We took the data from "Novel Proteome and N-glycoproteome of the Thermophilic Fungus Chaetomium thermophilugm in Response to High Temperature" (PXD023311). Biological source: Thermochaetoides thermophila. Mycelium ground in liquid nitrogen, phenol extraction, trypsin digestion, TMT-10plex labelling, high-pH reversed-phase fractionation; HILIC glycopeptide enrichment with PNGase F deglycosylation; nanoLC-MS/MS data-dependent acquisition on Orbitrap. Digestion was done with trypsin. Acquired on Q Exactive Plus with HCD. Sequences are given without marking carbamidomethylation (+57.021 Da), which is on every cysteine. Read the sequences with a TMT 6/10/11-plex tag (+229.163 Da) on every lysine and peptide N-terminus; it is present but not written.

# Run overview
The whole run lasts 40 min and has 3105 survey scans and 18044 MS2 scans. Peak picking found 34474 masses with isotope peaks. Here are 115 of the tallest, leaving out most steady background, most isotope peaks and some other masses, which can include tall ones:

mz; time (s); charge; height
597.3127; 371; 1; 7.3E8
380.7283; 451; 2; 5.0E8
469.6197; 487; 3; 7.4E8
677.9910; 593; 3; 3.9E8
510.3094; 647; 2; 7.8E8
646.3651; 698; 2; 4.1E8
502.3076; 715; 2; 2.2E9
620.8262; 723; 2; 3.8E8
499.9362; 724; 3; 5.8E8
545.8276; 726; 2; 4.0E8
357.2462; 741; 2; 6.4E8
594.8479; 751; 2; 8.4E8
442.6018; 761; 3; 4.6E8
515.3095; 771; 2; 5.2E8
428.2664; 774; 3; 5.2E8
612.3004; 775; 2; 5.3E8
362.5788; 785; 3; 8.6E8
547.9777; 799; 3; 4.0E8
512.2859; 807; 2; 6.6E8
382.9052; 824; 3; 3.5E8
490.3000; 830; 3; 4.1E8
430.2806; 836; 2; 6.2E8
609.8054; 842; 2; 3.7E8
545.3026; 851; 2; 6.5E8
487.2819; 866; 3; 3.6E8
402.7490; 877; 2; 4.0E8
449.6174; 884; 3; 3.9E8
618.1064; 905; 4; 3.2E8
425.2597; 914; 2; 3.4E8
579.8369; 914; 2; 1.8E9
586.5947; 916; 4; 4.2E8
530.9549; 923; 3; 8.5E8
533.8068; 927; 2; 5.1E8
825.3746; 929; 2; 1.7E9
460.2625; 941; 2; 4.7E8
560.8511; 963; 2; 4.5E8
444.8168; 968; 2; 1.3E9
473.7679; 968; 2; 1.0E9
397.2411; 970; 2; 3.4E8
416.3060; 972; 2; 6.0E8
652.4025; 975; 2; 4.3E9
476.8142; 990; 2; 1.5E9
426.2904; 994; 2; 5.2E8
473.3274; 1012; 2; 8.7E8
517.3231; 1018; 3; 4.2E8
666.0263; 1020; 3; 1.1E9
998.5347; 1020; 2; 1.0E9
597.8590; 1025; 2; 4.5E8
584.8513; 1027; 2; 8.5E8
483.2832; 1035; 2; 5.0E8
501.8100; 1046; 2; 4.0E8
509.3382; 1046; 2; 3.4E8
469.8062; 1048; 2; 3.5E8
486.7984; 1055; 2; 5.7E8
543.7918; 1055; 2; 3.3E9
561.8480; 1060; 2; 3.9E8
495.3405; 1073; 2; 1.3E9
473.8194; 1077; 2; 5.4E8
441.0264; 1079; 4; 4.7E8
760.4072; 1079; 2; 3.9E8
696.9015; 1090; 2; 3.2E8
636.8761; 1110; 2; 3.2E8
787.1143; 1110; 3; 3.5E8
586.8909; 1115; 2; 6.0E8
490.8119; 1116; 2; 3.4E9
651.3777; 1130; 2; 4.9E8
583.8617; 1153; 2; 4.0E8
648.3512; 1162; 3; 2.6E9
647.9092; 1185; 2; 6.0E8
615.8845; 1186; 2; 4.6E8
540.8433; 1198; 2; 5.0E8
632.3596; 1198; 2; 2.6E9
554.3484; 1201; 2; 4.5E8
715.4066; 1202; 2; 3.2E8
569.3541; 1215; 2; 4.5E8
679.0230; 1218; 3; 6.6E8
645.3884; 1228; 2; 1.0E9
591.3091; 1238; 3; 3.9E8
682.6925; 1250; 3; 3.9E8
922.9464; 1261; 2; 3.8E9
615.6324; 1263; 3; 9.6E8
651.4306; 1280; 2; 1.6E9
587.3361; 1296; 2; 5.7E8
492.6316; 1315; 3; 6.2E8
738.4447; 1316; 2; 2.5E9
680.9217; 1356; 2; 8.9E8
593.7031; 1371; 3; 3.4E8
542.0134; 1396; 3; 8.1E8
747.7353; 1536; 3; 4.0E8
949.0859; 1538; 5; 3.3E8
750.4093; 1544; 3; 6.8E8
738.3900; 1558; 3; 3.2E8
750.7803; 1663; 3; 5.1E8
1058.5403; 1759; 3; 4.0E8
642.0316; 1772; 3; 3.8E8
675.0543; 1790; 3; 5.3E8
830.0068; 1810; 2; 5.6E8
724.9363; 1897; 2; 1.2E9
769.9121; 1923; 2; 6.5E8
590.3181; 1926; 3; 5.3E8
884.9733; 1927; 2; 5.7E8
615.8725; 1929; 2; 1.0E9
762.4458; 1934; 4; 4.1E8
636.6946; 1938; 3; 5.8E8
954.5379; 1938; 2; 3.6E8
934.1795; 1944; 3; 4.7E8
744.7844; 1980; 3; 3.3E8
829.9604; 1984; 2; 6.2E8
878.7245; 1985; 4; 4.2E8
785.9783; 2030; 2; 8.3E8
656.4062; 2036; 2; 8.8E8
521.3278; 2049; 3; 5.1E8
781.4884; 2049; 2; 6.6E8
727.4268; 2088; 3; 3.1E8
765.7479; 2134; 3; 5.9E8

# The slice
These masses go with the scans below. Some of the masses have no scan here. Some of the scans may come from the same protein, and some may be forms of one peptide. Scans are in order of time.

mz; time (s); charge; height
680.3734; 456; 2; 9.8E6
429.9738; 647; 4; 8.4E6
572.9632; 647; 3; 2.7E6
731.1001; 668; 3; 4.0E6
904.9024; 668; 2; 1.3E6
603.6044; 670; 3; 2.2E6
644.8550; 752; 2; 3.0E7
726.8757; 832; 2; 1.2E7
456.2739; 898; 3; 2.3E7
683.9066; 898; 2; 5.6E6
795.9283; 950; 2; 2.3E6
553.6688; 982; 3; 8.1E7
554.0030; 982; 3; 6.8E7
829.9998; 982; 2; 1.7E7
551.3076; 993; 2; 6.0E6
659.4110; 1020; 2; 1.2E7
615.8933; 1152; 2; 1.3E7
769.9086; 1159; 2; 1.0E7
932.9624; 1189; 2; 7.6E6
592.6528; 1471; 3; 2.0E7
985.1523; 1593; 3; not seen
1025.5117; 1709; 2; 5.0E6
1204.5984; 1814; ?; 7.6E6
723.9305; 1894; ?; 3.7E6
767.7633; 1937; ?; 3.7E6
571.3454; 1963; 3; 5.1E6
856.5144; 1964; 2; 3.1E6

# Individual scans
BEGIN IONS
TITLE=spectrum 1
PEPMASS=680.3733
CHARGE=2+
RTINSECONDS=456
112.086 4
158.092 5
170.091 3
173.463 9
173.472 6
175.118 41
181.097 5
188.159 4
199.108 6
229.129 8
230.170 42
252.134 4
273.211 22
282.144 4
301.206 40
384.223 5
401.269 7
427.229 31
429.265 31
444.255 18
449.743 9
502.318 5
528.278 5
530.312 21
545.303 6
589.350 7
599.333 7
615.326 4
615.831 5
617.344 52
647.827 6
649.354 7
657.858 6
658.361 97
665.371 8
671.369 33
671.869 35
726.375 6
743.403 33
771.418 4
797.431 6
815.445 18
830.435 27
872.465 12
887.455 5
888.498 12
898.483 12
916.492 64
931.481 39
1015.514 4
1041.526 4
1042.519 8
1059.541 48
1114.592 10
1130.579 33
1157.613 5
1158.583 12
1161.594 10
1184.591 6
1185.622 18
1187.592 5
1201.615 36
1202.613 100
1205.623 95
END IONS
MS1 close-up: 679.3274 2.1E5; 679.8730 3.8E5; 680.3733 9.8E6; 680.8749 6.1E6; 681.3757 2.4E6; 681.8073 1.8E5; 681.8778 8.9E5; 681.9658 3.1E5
Peak assignments: 175.118 y1; 444.255 y4; 545.303 y5; 743.403 y7; 830.435 y8; 931.481 y9; 1059.541 y10; 301.206 b1; 429.265 b2; 530.312 b3; 617.344 b4; 815.445 b6; 916.492 b7; 1114.592 b9; 1185.622 b10; 158.092 y1-NH3; 229.129 y2-NH3; 427.229 y4-NH3; 528.278 y5-NH3; 726.375 y7-NH3; 1041.526 y10-H2O; 1042.519 y10-NH3; 599.333 b4-H2O; 797.431 b6-H2O; 898.483 b7-H2O; 273.211 a1; 401.269 a2; 502.318 a3; 589.350 a4; 888.498 a7; 671.369 p-H2O^2; 181.097 int PT-H2O; 199.108 int PT; 112.086 imm R-NH3; 230.170 whole tag; 671.869 p-H2O^2+i
Shortlist:
  AQTSPTTPTAR, confident

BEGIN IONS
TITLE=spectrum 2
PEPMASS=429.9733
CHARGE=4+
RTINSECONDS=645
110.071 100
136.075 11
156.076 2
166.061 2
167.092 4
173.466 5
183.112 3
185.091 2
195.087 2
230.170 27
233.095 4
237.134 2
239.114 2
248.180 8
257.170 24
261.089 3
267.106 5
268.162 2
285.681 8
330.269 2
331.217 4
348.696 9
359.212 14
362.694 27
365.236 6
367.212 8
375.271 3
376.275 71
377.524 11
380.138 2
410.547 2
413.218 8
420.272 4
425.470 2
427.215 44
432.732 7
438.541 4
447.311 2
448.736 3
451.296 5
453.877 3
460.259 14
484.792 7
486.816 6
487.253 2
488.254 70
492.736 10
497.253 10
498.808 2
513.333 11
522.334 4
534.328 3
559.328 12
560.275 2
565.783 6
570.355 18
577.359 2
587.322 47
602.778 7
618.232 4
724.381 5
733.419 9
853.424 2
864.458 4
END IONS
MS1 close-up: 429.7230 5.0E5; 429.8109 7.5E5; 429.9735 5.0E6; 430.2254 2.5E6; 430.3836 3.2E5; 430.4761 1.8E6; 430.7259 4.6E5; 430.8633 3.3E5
Peak assignments: 376.275 y1; 513.333 y2; 257.170 y2^2; 570.355 y3; 285.681 y3^2; 733.419 y4; 367.212 y4^2; 864.458 y5; 432.732 y5^2; 497.253 y6^2; 565.783 y7^2; 377.524 y7^3; 410.547 y8^3; 359.212 b1; 488.254 b2; 587.322 b3; 724.381 b4; 362.694 b4^2; 853.424 b5; 427.215 b5^2; 492.736 b6^2; 602.778 b8^2; 331.217 a1; 460.259 a2; 559.328 a3; 425.470 p-H2O^4; 167.092 int GH-CO; 195.087 int GH; 233.095 int EM-CO; 237.134 int VH; 239.114 int HE-CO; 261.089 int EM; 267.106 int HE; 110.071 imm H; 136.075 imm Y; 230.170 whole tag
Shortlist:
  EEVHEMYGHK, confident

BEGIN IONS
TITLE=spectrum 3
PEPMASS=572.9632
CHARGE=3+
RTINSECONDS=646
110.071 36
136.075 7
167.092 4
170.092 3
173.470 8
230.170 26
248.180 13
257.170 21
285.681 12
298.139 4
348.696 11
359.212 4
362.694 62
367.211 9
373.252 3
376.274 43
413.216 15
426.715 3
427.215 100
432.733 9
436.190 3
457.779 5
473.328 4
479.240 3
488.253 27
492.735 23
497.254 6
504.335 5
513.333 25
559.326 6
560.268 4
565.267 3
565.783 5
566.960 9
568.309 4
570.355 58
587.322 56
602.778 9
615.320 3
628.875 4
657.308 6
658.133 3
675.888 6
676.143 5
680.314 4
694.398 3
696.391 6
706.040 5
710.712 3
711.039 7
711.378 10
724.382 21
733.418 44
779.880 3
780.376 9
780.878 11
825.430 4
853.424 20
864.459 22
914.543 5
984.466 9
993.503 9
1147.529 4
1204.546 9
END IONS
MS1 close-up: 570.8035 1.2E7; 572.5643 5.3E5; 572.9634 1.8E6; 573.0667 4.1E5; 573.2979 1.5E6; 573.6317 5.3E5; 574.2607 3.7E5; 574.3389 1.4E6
The same neutral mass as scan 2, at another charge and at about the same time. The peaks in common include scan 2's y3, y3^2, y4, y4^2, y5, y5^2, y6^2 and y7^2.
Peak assignments: 376.274 y1; 513.333 y2; 257.170 y2^2; 570.355 y3; 285.681 y3^2; 733.418 y4; 367.211 y4^2; 864.459 y5; 432.733 y5^2; 993.503 y6; 497.254 y6^2; 565.783 y7^2; 615.320 y8^2; 359.212 b1; 488.253 b2; 587.322 b3; 724.382 b4; 362.694 b4^2; 853.424 b5; 427.215 b5^2; 984.466 b6; 492.735 b6^2; 1147.529 b7; 1204.546 b8; 602.778 b8^2; 565.267 b7-H2O^2; 559.326 a3; 825.430 a5; 566.960 p-H2O^3; 110.071 imm H; 136.075 imm Y; 230.170 whole tag
Shortlist:
  EEVHEMYGHK, confident

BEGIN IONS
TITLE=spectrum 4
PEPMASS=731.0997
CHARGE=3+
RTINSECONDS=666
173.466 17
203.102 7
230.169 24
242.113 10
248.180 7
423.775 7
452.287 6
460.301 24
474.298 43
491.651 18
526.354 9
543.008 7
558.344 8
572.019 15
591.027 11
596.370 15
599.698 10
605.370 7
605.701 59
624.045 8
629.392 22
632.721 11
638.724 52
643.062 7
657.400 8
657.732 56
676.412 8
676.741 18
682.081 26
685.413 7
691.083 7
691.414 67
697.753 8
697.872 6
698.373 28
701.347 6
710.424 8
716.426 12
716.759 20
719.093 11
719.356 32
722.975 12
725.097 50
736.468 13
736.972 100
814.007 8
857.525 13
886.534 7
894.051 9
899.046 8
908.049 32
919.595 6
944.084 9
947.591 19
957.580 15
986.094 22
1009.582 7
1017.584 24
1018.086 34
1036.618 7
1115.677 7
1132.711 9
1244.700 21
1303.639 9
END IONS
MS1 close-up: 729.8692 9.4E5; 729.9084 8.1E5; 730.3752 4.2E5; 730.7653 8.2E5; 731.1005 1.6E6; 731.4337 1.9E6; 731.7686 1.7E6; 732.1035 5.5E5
Peak assignments: 719.356 y8; 1244.700 y11; 423.775 b4^2; 947.591 b5; 474.298 b5^2; 1115.677 b7; 558.344 b7^2; 736.972 b8^2; 814.007 b10^2; 857.525 b11^2; 908.049 b12^2; 957.580 b13^2; 986.094 b14^2; 1036.618 b15^2; 203.102 y2-H2O; 701.347 y8-H2O; 899.046 b12-H2O^2; 919.595 a5; 725.097 p-H2O^3; 242.113 int PGS; 526.354 int PAK; 230.169 whole tag
Shortlist:
  KTTGTPAKPGSTVGTT, confident

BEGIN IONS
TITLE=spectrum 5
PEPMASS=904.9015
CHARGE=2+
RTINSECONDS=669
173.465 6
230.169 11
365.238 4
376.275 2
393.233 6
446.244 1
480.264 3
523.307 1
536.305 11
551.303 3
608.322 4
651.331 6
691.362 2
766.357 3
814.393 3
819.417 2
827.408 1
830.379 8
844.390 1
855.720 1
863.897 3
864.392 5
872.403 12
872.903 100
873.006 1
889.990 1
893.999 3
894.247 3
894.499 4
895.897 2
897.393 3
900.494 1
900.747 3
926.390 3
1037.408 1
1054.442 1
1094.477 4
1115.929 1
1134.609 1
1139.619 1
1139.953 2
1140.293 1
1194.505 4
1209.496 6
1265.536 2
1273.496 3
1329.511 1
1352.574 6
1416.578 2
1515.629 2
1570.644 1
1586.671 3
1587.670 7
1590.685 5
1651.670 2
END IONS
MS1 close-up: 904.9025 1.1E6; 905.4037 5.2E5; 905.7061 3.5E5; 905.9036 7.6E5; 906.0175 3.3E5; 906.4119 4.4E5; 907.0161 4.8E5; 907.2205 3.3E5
Peak assignments: 376.275 y1; 536.305 y2; 651.331 y3; 766.357 y4; 926.390 y5; 1054.442 y6; 1416.578 y10; 393.233 b1; 480.264 b2; 551.303 b3; 608.322 b4; 1273.496 b9; 1194.505 y8-CH4SO; 1265.536 y9-CH4SO; 1352.574 y10-CH4SO; 691.362 b5-CH4SO; 819.417 b6-CH4SO; 1094.477 b8-CH4SO; 1209.496 b9-CH4SO; 365.238 a1; 523.307 a3; 872.903 p-CH4SO^2; 895.897 p-H2O^2; 230.169 whole tag
Shortlist:
  YSAGM(ox)QCDDCK, confident

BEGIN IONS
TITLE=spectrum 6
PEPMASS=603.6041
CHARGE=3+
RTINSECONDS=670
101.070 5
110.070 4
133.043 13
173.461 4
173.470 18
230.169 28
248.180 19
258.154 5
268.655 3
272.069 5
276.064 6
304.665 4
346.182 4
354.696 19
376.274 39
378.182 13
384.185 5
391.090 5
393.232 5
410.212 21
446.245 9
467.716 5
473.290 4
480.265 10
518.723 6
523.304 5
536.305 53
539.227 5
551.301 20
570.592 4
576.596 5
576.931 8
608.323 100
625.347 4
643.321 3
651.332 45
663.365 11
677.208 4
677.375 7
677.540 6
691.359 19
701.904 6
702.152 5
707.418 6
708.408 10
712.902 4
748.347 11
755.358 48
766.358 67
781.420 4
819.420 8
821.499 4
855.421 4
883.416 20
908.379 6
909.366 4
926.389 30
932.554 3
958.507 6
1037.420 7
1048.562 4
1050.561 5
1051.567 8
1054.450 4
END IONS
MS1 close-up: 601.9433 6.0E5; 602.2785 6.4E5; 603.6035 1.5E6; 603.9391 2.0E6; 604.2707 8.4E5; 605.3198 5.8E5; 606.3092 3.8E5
Same neutral mass as scan 5, at another charge and at about the same time. The peaks in common include scan 5's b3, b4, y1, y2, y3, y4, y5 and y6.
Peak assignments: 376.274 y1; 536.305 y2; 268.655 y2^2; 651.332 y3; 766.358 y4; 926.389 y5; 1054.450 y6; 393.232 b1; 480.265 b2; 551.301 b3; 608.323 b4; 755.358 b5; 883.416 b6; 748.347 y4-H2O; 908.379 y5-H2O; 909.366 y5-NH3; 1037.420 y6-NH3; 518.723 y6-H2O^2; 691.359 b5-CH4SO; 819.420 b6-CH4SO; 523.304 a3; 855.421 a6; 276.064 int CD; 391.090 int CDD; 101.070 imm Q; 133.043 imm C(cam); 230.169 whole tag
Shortlist:
  YSAGM(ox)QCDDCK, confident

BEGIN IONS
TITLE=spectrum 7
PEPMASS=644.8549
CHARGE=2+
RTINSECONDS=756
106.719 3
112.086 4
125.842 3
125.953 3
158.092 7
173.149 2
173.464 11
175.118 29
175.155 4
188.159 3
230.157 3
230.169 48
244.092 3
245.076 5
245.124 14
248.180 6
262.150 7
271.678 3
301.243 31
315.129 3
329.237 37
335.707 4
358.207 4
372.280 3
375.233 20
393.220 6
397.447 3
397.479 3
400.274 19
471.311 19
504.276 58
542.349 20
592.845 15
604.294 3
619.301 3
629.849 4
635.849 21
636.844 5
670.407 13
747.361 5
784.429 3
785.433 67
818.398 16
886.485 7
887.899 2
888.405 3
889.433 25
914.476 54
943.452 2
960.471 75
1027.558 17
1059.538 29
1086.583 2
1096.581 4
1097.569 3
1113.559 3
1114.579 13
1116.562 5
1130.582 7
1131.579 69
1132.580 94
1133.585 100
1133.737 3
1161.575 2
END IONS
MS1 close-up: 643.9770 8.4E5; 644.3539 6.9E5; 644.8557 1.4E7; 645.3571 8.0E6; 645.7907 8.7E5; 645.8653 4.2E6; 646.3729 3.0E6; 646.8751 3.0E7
Peak assignments: 175.118 y1; 262.150 y2; 375.233 y3; 504.276 y4; 619.301 y5; 747.361 y6; 818.398 y7; 889.433 y8; 960.471 y9; 329.237 b1; 400.274 b2; 471.311 b3; 542.349 b4; 670.407 b5; 785.433 b6; 914.476 b7; 1027.558 b8; 158.092 y1-NH3; 245.124 y2-NH3; 358.207 y3-NH3; 943.452 y9-NH3; 1096.581 b9-H2O; 1097.569 b9-NH3; 301.243 a1; 372.280 a2; 886.485 a7; 635.849 p-H2O^2; 244.092 int QD; 245.076 int DE; 315.129 int AQD; 112.086 imm R-NH3; 230.169 whole tag
Shortlist:
  VAAAQDEISR, confident

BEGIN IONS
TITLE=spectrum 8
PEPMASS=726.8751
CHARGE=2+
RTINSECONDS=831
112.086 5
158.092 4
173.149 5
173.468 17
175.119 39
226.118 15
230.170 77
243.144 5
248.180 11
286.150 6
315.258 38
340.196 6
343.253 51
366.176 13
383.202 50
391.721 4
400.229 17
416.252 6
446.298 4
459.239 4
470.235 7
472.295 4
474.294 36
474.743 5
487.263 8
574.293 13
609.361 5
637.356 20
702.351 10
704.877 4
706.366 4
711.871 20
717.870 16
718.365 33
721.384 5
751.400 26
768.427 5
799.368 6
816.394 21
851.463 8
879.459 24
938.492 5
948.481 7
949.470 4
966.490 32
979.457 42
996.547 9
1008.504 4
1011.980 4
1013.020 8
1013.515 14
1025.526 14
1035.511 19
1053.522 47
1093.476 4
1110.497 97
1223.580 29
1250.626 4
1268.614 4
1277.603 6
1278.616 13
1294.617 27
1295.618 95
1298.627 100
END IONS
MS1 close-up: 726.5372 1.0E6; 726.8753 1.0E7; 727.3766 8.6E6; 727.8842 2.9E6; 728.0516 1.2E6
Peak assignments: 175.119 y1; 400.229 y3; 487.263 y4; 574.293 y5; 702.351 y6; 816.394 y7; 979.457 y8; 1110.497 y9; 343.253 b1; 474.294 b2; 637.356 b3; 751.400 b4; 879.459 b5; 966.490 b6; 1053.522 b7; 158.092 y1-NH3; 286.150 y2-NH3; 383.202 y3-NH3; 470.235 y4-NH3; 799.368 y7-NH3; 1093.476 y9-NH3; 948.481 b6-H2O; 949.470 b6-NH3; 1035.511 b7-H2O; 315.258 a1; 446.298 a2; 609.361 a3; 851.463 a5; 938.492 a6; 1025.526 a7; 717.870 p-H2O^2; 718.365 p-NH3^2; 226.118 int PQ; 112.086 imm R-NH3; 230.170 whole tag
Shortlist:
  IMYNQSSPQR, confident

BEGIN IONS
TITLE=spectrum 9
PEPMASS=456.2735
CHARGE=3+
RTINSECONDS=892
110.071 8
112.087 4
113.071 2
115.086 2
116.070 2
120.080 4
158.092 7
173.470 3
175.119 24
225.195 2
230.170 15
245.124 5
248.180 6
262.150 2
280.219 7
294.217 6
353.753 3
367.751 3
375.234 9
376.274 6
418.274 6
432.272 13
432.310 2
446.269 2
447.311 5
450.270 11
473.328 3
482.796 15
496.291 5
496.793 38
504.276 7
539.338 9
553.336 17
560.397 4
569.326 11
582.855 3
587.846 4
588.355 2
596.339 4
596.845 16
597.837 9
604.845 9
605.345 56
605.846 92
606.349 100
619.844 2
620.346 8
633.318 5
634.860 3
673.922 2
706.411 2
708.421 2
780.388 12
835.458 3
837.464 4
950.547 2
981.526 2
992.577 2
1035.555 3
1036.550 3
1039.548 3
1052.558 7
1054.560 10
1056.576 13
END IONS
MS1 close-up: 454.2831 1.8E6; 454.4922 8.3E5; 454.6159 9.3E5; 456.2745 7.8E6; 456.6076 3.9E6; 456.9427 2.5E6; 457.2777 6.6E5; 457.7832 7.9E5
Peak assignments: 175.119 y1; 262.150 y2; 375.234 y3; 504.276 y4; 633.318 y5; 780.388 y6; 294.217 b1^2; 367.751 b2^2; 432.272 b3^2; 992.577 b4; 496.793 b4^2; 553.336 b5^2; 596.845 b6^2; 158.092 y1-NH3; 245.124 y2-NH3; 587.846 b6-H2O^2; 450.270 p-H2O^3; 112.087 imm R-NH3; 120.080 imm F; 230.170 whole tag
Shortlist:
  KFEELSR, confident

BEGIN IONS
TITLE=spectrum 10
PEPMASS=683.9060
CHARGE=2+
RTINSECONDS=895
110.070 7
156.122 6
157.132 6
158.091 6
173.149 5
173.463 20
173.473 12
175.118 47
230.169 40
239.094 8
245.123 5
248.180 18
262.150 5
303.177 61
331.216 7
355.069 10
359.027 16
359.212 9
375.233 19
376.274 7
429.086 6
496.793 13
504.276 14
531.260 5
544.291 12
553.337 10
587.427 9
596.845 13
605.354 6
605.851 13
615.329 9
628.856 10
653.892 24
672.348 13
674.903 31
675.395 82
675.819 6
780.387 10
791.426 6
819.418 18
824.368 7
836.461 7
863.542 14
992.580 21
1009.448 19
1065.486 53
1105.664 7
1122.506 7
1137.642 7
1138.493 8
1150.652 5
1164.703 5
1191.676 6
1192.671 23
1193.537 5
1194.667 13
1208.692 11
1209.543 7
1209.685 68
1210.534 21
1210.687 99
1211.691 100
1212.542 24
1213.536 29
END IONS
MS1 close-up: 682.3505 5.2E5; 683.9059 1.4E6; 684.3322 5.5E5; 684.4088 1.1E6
The same neutral mass as scan 9, in a different charge state and at about the same time. Shared peaks include that scan's b4^2, b5^2, b6^2, y1, y2, y3, y4 and y6.
Peak assignments: 175.118 y1; 262.150 y2; 375.233 y3; 504.276 y4; 780.387 y6; 587.427 b1; 863.542 b3; 992.580 b4; 496.793 b4^2; 1105.664 b5; 553.337 b5^2; 596.845 b6^2; 158.091 y1-NH3; 245.123 y2-NH3; 674.903 p-H2O^2; 675.395 p-NH3^2; 230.169 whole tag
Shortlist:
  KFEELSR, confident

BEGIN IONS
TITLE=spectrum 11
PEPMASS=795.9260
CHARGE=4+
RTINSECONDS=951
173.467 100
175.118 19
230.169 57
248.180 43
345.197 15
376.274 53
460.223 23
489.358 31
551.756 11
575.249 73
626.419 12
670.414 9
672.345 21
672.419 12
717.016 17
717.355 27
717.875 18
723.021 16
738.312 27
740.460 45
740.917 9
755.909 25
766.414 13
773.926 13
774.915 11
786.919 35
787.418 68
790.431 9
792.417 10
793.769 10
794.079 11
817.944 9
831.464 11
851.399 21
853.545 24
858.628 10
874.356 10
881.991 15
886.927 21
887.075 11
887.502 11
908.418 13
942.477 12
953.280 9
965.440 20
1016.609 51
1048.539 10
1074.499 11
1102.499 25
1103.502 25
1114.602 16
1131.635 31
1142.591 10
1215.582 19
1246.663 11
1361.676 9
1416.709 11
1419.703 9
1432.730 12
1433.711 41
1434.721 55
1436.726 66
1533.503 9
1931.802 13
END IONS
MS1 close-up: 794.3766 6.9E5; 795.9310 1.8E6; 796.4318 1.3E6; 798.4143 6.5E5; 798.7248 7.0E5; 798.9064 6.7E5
Peak assignments: -
Shortlist: no reliable match

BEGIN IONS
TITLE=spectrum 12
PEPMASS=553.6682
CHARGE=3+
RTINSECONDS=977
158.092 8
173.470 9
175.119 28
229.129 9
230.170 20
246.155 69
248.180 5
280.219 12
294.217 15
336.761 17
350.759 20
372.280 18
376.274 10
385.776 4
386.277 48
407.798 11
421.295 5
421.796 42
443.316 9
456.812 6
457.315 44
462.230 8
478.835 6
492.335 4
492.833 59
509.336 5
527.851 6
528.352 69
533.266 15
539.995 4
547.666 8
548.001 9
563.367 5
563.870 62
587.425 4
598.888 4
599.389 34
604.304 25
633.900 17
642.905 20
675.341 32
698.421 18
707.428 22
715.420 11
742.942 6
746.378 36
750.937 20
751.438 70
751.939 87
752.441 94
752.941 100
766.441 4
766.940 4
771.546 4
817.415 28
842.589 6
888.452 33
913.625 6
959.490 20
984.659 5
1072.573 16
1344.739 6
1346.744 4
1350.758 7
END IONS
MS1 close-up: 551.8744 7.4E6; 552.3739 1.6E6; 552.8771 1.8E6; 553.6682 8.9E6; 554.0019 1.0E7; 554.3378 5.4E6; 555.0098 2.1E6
Peak assignments: 175.119 y1; 246.155 y2; 462.230 y4; 533.266 y5; 604.304 y6; 675.341 y7; 746.378 y8; 817.415 y9; 888.452 y10; 959.490 y11; 1072.573 y12; 587.425 b1; 294.217 b1^2; 350.759 b2^2; 771.546 b3; 386.277 b3^2; 842.589 b4; 421.796 b4^2; 913.625 b5; 457.315 b5^2; 984.659 b6; 492.833 b6^2; 528.352 b7^2; 563.870 b8^2; 599.389 b9^2; 642.905 b10^2; 707.428 b11^2; 742.942 b12^2; 158.092 y1-NH3; 229.129 y2-NH3; 633.900 b10-H2O^2; 698.421 b11-H2O^2; 547.666 p-H2O^3; 230.170 whole tag; 548.001 p-H2O^3+i
Shortlist:
  KLAAAAAAASEAR, confident

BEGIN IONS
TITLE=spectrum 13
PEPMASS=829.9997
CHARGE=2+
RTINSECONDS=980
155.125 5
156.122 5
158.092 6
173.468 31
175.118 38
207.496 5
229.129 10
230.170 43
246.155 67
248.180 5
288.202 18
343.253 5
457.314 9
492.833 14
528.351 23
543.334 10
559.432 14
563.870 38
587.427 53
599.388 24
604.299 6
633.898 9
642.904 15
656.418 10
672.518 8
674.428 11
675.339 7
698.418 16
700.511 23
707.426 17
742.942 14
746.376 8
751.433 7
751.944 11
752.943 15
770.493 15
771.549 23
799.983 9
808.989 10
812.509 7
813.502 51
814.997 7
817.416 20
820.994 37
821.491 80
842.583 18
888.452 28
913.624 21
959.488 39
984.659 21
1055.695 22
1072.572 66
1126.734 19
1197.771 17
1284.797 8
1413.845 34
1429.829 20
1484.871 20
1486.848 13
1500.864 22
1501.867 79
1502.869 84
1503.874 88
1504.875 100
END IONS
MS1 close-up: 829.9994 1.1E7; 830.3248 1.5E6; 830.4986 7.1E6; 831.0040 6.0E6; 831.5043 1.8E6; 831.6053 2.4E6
Same neutral mass as scan 12, in a different charge state and at about the same time. The peaks in common include that scan's y2, y6, y7, y8, y9, y10, y11 and y12.
Peak assignments: 175.118 y1; 246.155 y2; 604.299 y6; 675.339 y7; 746.376 y8; 817.416 y9; 888.452 y10; 959.488 y11; 1072.572 y12; 587.427 b1; 700.511 b2; 771.549 b3; 842.583 b4; 913.624 b5; 984.659 b6; 492.833 b6^2; 1055.695 b7; 528.351 b7^2; 1126.734 b8; 563.870 b8^2; 1197.771 b9; 599.388 b9^2; 1284.797 b10; 642.904 b10^2; 1413.845 b11; 707.426 b11^2; 1484.871 b12; 742.942 b12^2; 158.092 y1-NH3; 229.129 y2-NH3; 633.898 b10-H2O^2; 698.418 b11-H2O^2; 559.432 a1; 672.518 a2; 820.994 p-H2O^2; 821.491 p-NH3^2; 230.170 whole tag
Shortlist:
  KLAAAAAAASEAR, confident

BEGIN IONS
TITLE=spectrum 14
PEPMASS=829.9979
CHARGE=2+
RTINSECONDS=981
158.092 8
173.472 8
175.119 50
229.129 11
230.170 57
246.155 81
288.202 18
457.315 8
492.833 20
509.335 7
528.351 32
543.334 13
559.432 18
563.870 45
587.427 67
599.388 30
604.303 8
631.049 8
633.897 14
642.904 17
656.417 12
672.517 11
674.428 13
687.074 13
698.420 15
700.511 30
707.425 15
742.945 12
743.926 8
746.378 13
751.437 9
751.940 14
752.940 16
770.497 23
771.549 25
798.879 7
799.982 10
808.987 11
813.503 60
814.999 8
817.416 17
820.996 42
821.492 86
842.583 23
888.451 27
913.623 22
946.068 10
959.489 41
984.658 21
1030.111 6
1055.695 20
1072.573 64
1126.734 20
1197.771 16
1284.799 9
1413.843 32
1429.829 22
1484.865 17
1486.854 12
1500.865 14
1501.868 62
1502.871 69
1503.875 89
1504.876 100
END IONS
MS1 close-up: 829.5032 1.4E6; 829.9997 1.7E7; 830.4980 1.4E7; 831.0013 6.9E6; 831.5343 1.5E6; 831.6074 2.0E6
Same neutral mass as scan 12, in a different charge state and at about the same time. Recurring here: scan 12's y1, y2, y6, y8, y9, y10, y11 and y12.
Peak assignments: 175.119 y1; 246.155 y2; 604.303 y6; 746.378 y8; 817.416 y9; 888.451 y10; 959.489 y11; 1072.573 y12; 587.427 b1; 700.511 b2; 771.549 b3; 842.583 b4; 913.623 b5; 984.658 b6; 492.833 b6^2; 1055.695 b7; 528.351 b7^2; 1126.734 b8; 563.870 b8^2; 1197.771 b9; 599.388 b9^2; 1284.799 b10; 642.904 b10^2; 1413.843 b11; 707.425 b11^2; 742.945 b12^2; 158.092 y1-NH3; 229.129 y2-NH3; 633.897 b10-H2O^2; 698.420 b11-H2O^2; 559.432 a1; 672.517 a2; 820.996 p-H2O^2; 821.492 p-NH3^2; 230.170 whole tag
Shortlist:
  KLAAAAAAASEAR, confident

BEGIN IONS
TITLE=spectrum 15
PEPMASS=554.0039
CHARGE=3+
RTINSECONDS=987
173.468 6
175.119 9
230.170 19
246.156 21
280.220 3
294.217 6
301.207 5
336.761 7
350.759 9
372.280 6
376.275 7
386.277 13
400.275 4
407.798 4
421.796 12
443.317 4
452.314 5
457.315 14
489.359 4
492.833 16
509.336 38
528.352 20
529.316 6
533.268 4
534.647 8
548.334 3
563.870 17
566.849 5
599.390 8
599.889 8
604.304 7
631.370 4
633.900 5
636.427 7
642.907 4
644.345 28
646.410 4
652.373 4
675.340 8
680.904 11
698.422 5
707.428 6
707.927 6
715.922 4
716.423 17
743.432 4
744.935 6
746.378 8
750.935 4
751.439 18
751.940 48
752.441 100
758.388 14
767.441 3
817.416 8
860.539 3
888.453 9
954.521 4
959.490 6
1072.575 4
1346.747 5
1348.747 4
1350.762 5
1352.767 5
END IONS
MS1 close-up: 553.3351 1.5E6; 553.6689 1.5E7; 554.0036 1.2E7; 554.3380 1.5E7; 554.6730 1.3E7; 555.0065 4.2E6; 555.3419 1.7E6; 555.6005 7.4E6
Peak assignments: 175.119 y1; 246.156 y2; 533.268 y5; 604.304 y6; 675.340 y7; 746.378 y8; 817.416 y9; 888.453 y10; 959.490 y11; 1072.575 y12; 294.217 b1^2; 350.759 b2^2; 386.277 b3^2; 421.796 b4^2; 457.315 b5^2; 492.833 b6^2; 528.352 b7^2; 563.870 b8^2; 599.390 b9^2; 642.907 b10^2; 707.428 b11^2; 633.900 b10-H2O^2; 698.422 b11-H2O^2; 230.170 whole tag; 599.889 b9^2+i; 707.927 b11^2+i
Shortlist:
  KLAAAAAAASEAR via the M+1 peak, confident

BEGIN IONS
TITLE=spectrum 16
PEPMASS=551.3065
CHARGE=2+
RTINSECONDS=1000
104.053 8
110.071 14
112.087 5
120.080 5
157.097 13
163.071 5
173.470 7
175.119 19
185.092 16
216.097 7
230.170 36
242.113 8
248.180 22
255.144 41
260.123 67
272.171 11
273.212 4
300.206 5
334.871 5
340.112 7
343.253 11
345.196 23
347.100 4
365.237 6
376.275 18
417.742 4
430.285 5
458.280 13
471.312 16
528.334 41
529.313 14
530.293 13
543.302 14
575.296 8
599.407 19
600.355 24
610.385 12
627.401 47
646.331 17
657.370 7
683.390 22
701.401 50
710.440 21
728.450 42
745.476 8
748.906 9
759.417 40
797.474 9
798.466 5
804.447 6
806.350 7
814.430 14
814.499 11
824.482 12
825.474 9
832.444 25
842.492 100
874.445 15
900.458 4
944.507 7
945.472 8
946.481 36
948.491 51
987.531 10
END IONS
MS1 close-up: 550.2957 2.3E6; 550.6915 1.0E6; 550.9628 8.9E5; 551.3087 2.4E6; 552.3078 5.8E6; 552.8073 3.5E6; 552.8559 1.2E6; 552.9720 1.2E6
Peak assignments: -
Shortlist: not identified

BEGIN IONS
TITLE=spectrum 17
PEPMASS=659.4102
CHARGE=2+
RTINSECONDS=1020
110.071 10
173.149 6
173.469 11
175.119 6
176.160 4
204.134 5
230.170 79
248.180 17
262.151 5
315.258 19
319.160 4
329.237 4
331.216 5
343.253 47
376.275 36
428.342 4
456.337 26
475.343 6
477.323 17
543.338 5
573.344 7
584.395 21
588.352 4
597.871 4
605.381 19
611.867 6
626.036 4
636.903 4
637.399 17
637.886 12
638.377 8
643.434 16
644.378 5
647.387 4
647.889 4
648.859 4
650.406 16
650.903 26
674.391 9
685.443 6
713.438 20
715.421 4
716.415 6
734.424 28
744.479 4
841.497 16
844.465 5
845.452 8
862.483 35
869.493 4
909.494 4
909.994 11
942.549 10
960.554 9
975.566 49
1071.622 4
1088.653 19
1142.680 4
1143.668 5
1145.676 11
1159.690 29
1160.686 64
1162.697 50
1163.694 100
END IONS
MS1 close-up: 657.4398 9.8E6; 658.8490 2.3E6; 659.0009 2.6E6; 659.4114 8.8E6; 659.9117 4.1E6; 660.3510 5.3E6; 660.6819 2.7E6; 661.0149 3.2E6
Peak assignments: 376.275 y1; 477.323 y2; 605.381 y3; 734.424 y4; 862.483 y5; 975.566 y6; 343.253 b1; 456.337 b2; 584.395 b3; 713.438 b4; 841.497 b5; 942.549 b6; 588.352 y3-NH3; 716.415 y4-H2O; 844.465 y5-H2O; 845.452 y5-NH3; 315.258 a1; 428.342 a2; 685.443 a4; 650.406 p-H2O^2; 650.903 p-NH3^2; 230.170 whole tag
Shortlist:
  LLQEQTK, confident

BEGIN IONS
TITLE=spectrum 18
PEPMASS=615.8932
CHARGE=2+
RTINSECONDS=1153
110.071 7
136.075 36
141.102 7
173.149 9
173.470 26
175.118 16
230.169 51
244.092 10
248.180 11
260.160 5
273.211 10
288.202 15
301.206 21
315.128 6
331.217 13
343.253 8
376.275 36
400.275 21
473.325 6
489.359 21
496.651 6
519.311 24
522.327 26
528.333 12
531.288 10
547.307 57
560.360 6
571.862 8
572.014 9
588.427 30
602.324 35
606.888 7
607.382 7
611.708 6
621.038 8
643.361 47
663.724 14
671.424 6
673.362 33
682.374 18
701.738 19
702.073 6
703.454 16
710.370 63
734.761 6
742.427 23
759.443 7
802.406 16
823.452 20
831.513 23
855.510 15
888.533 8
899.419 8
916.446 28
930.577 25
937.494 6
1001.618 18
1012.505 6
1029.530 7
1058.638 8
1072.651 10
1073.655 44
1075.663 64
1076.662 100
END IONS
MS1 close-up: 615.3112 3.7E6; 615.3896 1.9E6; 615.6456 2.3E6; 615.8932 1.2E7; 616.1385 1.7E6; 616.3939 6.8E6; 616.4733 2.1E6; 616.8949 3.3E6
Peak assignments: 376.275 y1; 489.359 y2; 588.427 y3; 703.454 y4; 831.513 y5; 930.577 y6; 301.206 b1; 400.275 b2; 528.333 b3; 643.361 b4; 742.427 b5; 855.510 b6; 273.211 a1; 606.888 p-H2O^2; 607.382 p-NH3^2; 230.169 whole tag
Shortlist:
  AVQDVLK, confident

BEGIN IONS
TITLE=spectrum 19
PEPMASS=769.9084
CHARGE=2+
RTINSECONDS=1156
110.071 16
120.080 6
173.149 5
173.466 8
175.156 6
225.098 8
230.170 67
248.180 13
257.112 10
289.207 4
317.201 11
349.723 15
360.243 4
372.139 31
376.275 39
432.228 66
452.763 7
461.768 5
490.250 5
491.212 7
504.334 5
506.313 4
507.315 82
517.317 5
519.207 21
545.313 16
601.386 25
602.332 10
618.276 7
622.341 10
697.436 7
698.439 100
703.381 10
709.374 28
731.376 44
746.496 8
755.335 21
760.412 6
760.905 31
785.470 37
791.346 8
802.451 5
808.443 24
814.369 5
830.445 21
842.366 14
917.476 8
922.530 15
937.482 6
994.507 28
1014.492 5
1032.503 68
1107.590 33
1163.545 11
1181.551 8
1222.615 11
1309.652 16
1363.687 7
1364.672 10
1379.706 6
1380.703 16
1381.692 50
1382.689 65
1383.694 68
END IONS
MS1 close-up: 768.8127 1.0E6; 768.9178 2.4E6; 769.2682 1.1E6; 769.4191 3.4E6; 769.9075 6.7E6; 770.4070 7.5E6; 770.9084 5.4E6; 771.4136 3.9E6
Peak assignments: 376.275 y1; 507.315 y2; 622.341 y3; 709.374 y4; 808.443 y5; 937.482 y6; 994.507 y7; 1107.590 y8; 1222.615 y9; 317.201 b1; 432.228 b2; 545.313 b3; 602.332 b4; 731.376 b5; 830.445 b6; 917.476 b7; 1032.503 b8; 1163.545 b9; 1014.492 b8-H2O; 289.207 a1; 517.317 a3; 703.381 a5; 802.451 a6; 760.905 p-H2O^2; 230.170 whole tag
Shortlist:
  SDLGEVSDMK, confident

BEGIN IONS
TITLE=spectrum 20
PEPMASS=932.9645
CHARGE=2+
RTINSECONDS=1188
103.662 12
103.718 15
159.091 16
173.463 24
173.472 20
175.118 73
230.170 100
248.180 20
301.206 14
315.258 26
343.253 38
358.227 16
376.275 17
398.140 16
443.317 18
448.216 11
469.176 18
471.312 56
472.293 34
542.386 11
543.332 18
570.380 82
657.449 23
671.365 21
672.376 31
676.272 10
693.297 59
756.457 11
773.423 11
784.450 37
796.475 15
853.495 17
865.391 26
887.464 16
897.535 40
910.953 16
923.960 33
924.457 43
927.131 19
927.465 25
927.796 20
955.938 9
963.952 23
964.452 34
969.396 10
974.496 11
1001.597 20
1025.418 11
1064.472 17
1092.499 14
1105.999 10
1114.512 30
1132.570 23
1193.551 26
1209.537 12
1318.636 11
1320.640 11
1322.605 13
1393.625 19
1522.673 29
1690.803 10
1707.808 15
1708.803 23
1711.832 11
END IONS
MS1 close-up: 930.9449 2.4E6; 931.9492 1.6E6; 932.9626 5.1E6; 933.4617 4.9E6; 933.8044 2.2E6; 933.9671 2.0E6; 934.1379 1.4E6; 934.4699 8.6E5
Peak assignments: 175.118 y1; 448.216 y4; 1092.499 y10; 1193.551 y11; 1322.605 y12; 1393.625 y13; 1522.673 y14; 343.253 b1; 472.293 b2; 543.332 b3; 672.376 b4; 773.423 b5; 887.464 b6; 974.496 b7; 1132.570 b9; 1318.636 b10; 1690.803 b14; 315.258 a1; 923.960 p-H2O^2; 924.457 p-NH3^2; 159.091 imm W; 230.170 whole tag
Shortlist:
  IEAETNSTGWVSADR, confident

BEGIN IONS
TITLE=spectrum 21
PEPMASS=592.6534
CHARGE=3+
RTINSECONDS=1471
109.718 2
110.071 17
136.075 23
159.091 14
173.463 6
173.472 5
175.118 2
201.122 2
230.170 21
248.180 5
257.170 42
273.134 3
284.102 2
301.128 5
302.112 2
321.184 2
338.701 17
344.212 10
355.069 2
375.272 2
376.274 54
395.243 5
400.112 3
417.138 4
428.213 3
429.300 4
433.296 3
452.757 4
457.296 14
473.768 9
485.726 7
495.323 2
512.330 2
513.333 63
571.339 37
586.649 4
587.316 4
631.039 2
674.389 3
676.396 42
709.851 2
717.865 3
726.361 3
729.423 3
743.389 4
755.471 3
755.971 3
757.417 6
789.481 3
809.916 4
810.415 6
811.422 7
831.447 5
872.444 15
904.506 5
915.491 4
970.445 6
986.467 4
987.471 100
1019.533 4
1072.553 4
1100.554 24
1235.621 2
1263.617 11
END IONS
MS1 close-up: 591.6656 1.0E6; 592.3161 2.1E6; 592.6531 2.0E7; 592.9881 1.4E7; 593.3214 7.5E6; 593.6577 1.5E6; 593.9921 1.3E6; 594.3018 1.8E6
Peak assignments: 376.274 y1; 513.333 y2; 257.170 y2^2; 676.396 y3; 338.701 y3^2; 789.481 y4; 395.243 y4^2; 904.506 y5; 452.757 y5^2; 1019.533 y6; 344.212 b1; 457.296 b2; 571.339 b3; 757.417 b4; 872.444 b5; 987.471 b6; 1100.554 b7; 1263.617 b8; 495.323 y2-H2O; 970.445 b6-NH3; 429.300 a2; 729.423 a4; 1072.553 a7; 1235.621 a8; 586.649 p-H2O^3; 273.134 int NW-CO; 301.128 int NW; 302.112 int WD; 417.138 int WDD; 110.071 imm H; 136.075 imm Y; 159.091 imm W; 230.170 whole tag
Shortlist:
  NINWDDIYHK, confident

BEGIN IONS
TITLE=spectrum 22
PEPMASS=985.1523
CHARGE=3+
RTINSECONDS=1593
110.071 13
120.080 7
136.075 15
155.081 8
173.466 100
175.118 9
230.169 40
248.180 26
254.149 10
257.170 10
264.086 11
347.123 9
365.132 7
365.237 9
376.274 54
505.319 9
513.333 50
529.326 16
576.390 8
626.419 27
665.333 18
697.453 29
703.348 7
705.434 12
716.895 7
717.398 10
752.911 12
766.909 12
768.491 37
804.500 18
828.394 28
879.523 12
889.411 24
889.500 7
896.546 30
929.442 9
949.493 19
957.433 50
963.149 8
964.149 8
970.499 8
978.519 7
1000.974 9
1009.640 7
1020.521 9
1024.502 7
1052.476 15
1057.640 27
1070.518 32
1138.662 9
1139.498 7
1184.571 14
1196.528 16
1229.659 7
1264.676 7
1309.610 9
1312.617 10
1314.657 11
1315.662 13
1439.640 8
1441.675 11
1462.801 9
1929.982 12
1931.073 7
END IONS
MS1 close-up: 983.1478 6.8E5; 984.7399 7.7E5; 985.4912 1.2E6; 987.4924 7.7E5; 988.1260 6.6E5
Peak assignments: -
Shortlist: no peptide assigned

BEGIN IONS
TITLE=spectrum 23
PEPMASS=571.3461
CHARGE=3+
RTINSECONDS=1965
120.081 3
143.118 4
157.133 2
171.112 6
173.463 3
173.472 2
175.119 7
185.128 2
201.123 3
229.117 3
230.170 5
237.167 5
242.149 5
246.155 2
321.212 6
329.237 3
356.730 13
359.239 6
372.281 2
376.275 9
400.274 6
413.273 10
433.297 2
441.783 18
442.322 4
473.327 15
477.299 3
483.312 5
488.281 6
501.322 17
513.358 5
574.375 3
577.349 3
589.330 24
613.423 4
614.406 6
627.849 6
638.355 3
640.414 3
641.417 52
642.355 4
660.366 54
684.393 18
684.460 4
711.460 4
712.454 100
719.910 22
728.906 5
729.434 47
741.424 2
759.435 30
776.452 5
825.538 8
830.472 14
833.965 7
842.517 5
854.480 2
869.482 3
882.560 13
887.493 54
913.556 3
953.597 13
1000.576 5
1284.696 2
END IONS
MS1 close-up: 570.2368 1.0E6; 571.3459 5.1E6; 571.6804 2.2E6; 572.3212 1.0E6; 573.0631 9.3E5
Peak assignments: 175.119 y1; 246.155 y2; 359.239 y3; 488.281 y4; 589.330 y5; 660.366 y6; 759.435 y7; 830.472 y8; 887.493 y9; 1000.576 y10; 329.237 b1; 442.322 b2; 513.358 b3; 641.417 b5; 712.454 b6; 825.538 b7; 882.560 b8; 953.597 b9; 642.355 y6-H2O; 741.424 y7-H2O; 869.482 y9-H2O; 613.423 a5; 684.460 a6; 143.118 int LG-CO; 157.133 int LA-CO; 171.112 int LG; 185.128 int LA; 242.149 int LAG; 230.170 whole tag
Shortlist:
  VLAGAALGAVATEIAR, confident

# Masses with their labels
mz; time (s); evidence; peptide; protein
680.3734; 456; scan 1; AQTSPTTPTAR; Uncharacterized protein (G0SAQ6)
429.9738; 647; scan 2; EEVHEMYGHK; Protein kinase C-like (G0S7P8)
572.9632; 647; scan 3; EEVHEMYGHK; Protein kinase C-like (G0S7P8)
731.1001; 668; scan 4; KTTGTPAKPGSTVGTT; Uncharacterized protein (G0SAQ6)
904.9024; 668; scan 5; YSAGM(ox)QCDDCK; Protein kinase C-like (G0S7P8)
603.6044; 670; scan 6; YSAGM(ox)QCDDCK; Protein kinase C-like (G0S7P8)
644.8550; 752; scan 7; VAAAQDEISR; Uncharacterized protein (G0SAQ6)
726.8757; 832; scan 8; IMYNQSSPQR; Protein kinase C-like (G0S7P8)
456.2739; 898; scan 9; KFEELSR; Uncharacterized protein (G0SAQ6)
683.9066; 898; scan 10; KFEELSR; Uncharacterized protein (G0SAQ6)
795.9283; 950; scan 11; unlabelled; -
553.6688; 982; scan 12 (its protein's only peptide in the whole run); KLAAAAAAASEAR; NADH-ubiquinone oxidoreductase-like protein (G0S086) (rests on one peptide)
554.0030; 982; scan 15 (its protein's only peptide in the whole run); KLAAAAAAASEAR via the M+1 peak; NADH-ubiquinone oxidoreductase-like protein (G0S086) (rests on one peptide)
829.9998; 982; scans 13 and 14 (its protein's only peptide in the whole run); KLAAAAAAASEAR; NADH-ubiquinone oxidoreductase-like protein (G0S086) (rests on one peptide)
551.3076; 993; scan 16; unlabelled; -
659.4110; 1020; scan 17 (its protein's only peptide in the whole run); LLQEQTK; Uncharacterized protein (G0RY20) (rests on one peptide)
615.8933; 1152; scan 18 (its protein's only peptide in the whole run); AVQDVLK; BAG domain-containing protein (G0SH62) (rests on one peptide)
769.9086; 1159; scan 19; SDLGEVSDMK; Uncharacterized protein (G0SAQ6)
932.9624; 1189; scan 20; IEAETNSTGWVSADR; Protein kinase C-like (G0S7P8)
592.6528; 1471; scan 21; NINWDDIYHK; Protein kinase C-like (G0S7P8)
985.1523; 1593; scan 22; unlabelled; -
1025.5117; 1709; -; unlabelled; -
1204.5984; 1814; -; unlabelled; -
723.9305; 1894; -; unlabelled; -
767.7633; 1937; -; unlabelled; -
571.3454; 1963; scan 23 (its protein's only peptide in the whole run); VLAGAALGAVATEIAR; DUF3824 domain-containing protein (G0SEH0) (rests on one peptide)
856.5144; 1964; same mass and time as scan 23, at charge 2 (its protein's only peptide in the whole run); VLAGAALGAVATEIAR; DUF3824 domain-containing protein (G0SEH0) (rests on one peptide)

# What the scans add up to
- Scans 1, 4, 7, 9, 10 and 19: 5 peptides of Uncharacterized protein (CTHT_0043130, G0SAQ6, Chaetomium thermophilum). These scans cover residues 152-167, 262-272, 697-703, 877-886 and 995-1004 of its 1294 residues.
- Scans 2, 3, 5, 6, 8, 20 and 21: 5 peptides of Protein kinase C-like (CTHT_0037100, G0S7P8, Chaetomium thermophilum). These scans cover residues 328-342, 433-442, 463-473, 629-638 and 1082-1091 of its 1147 residues.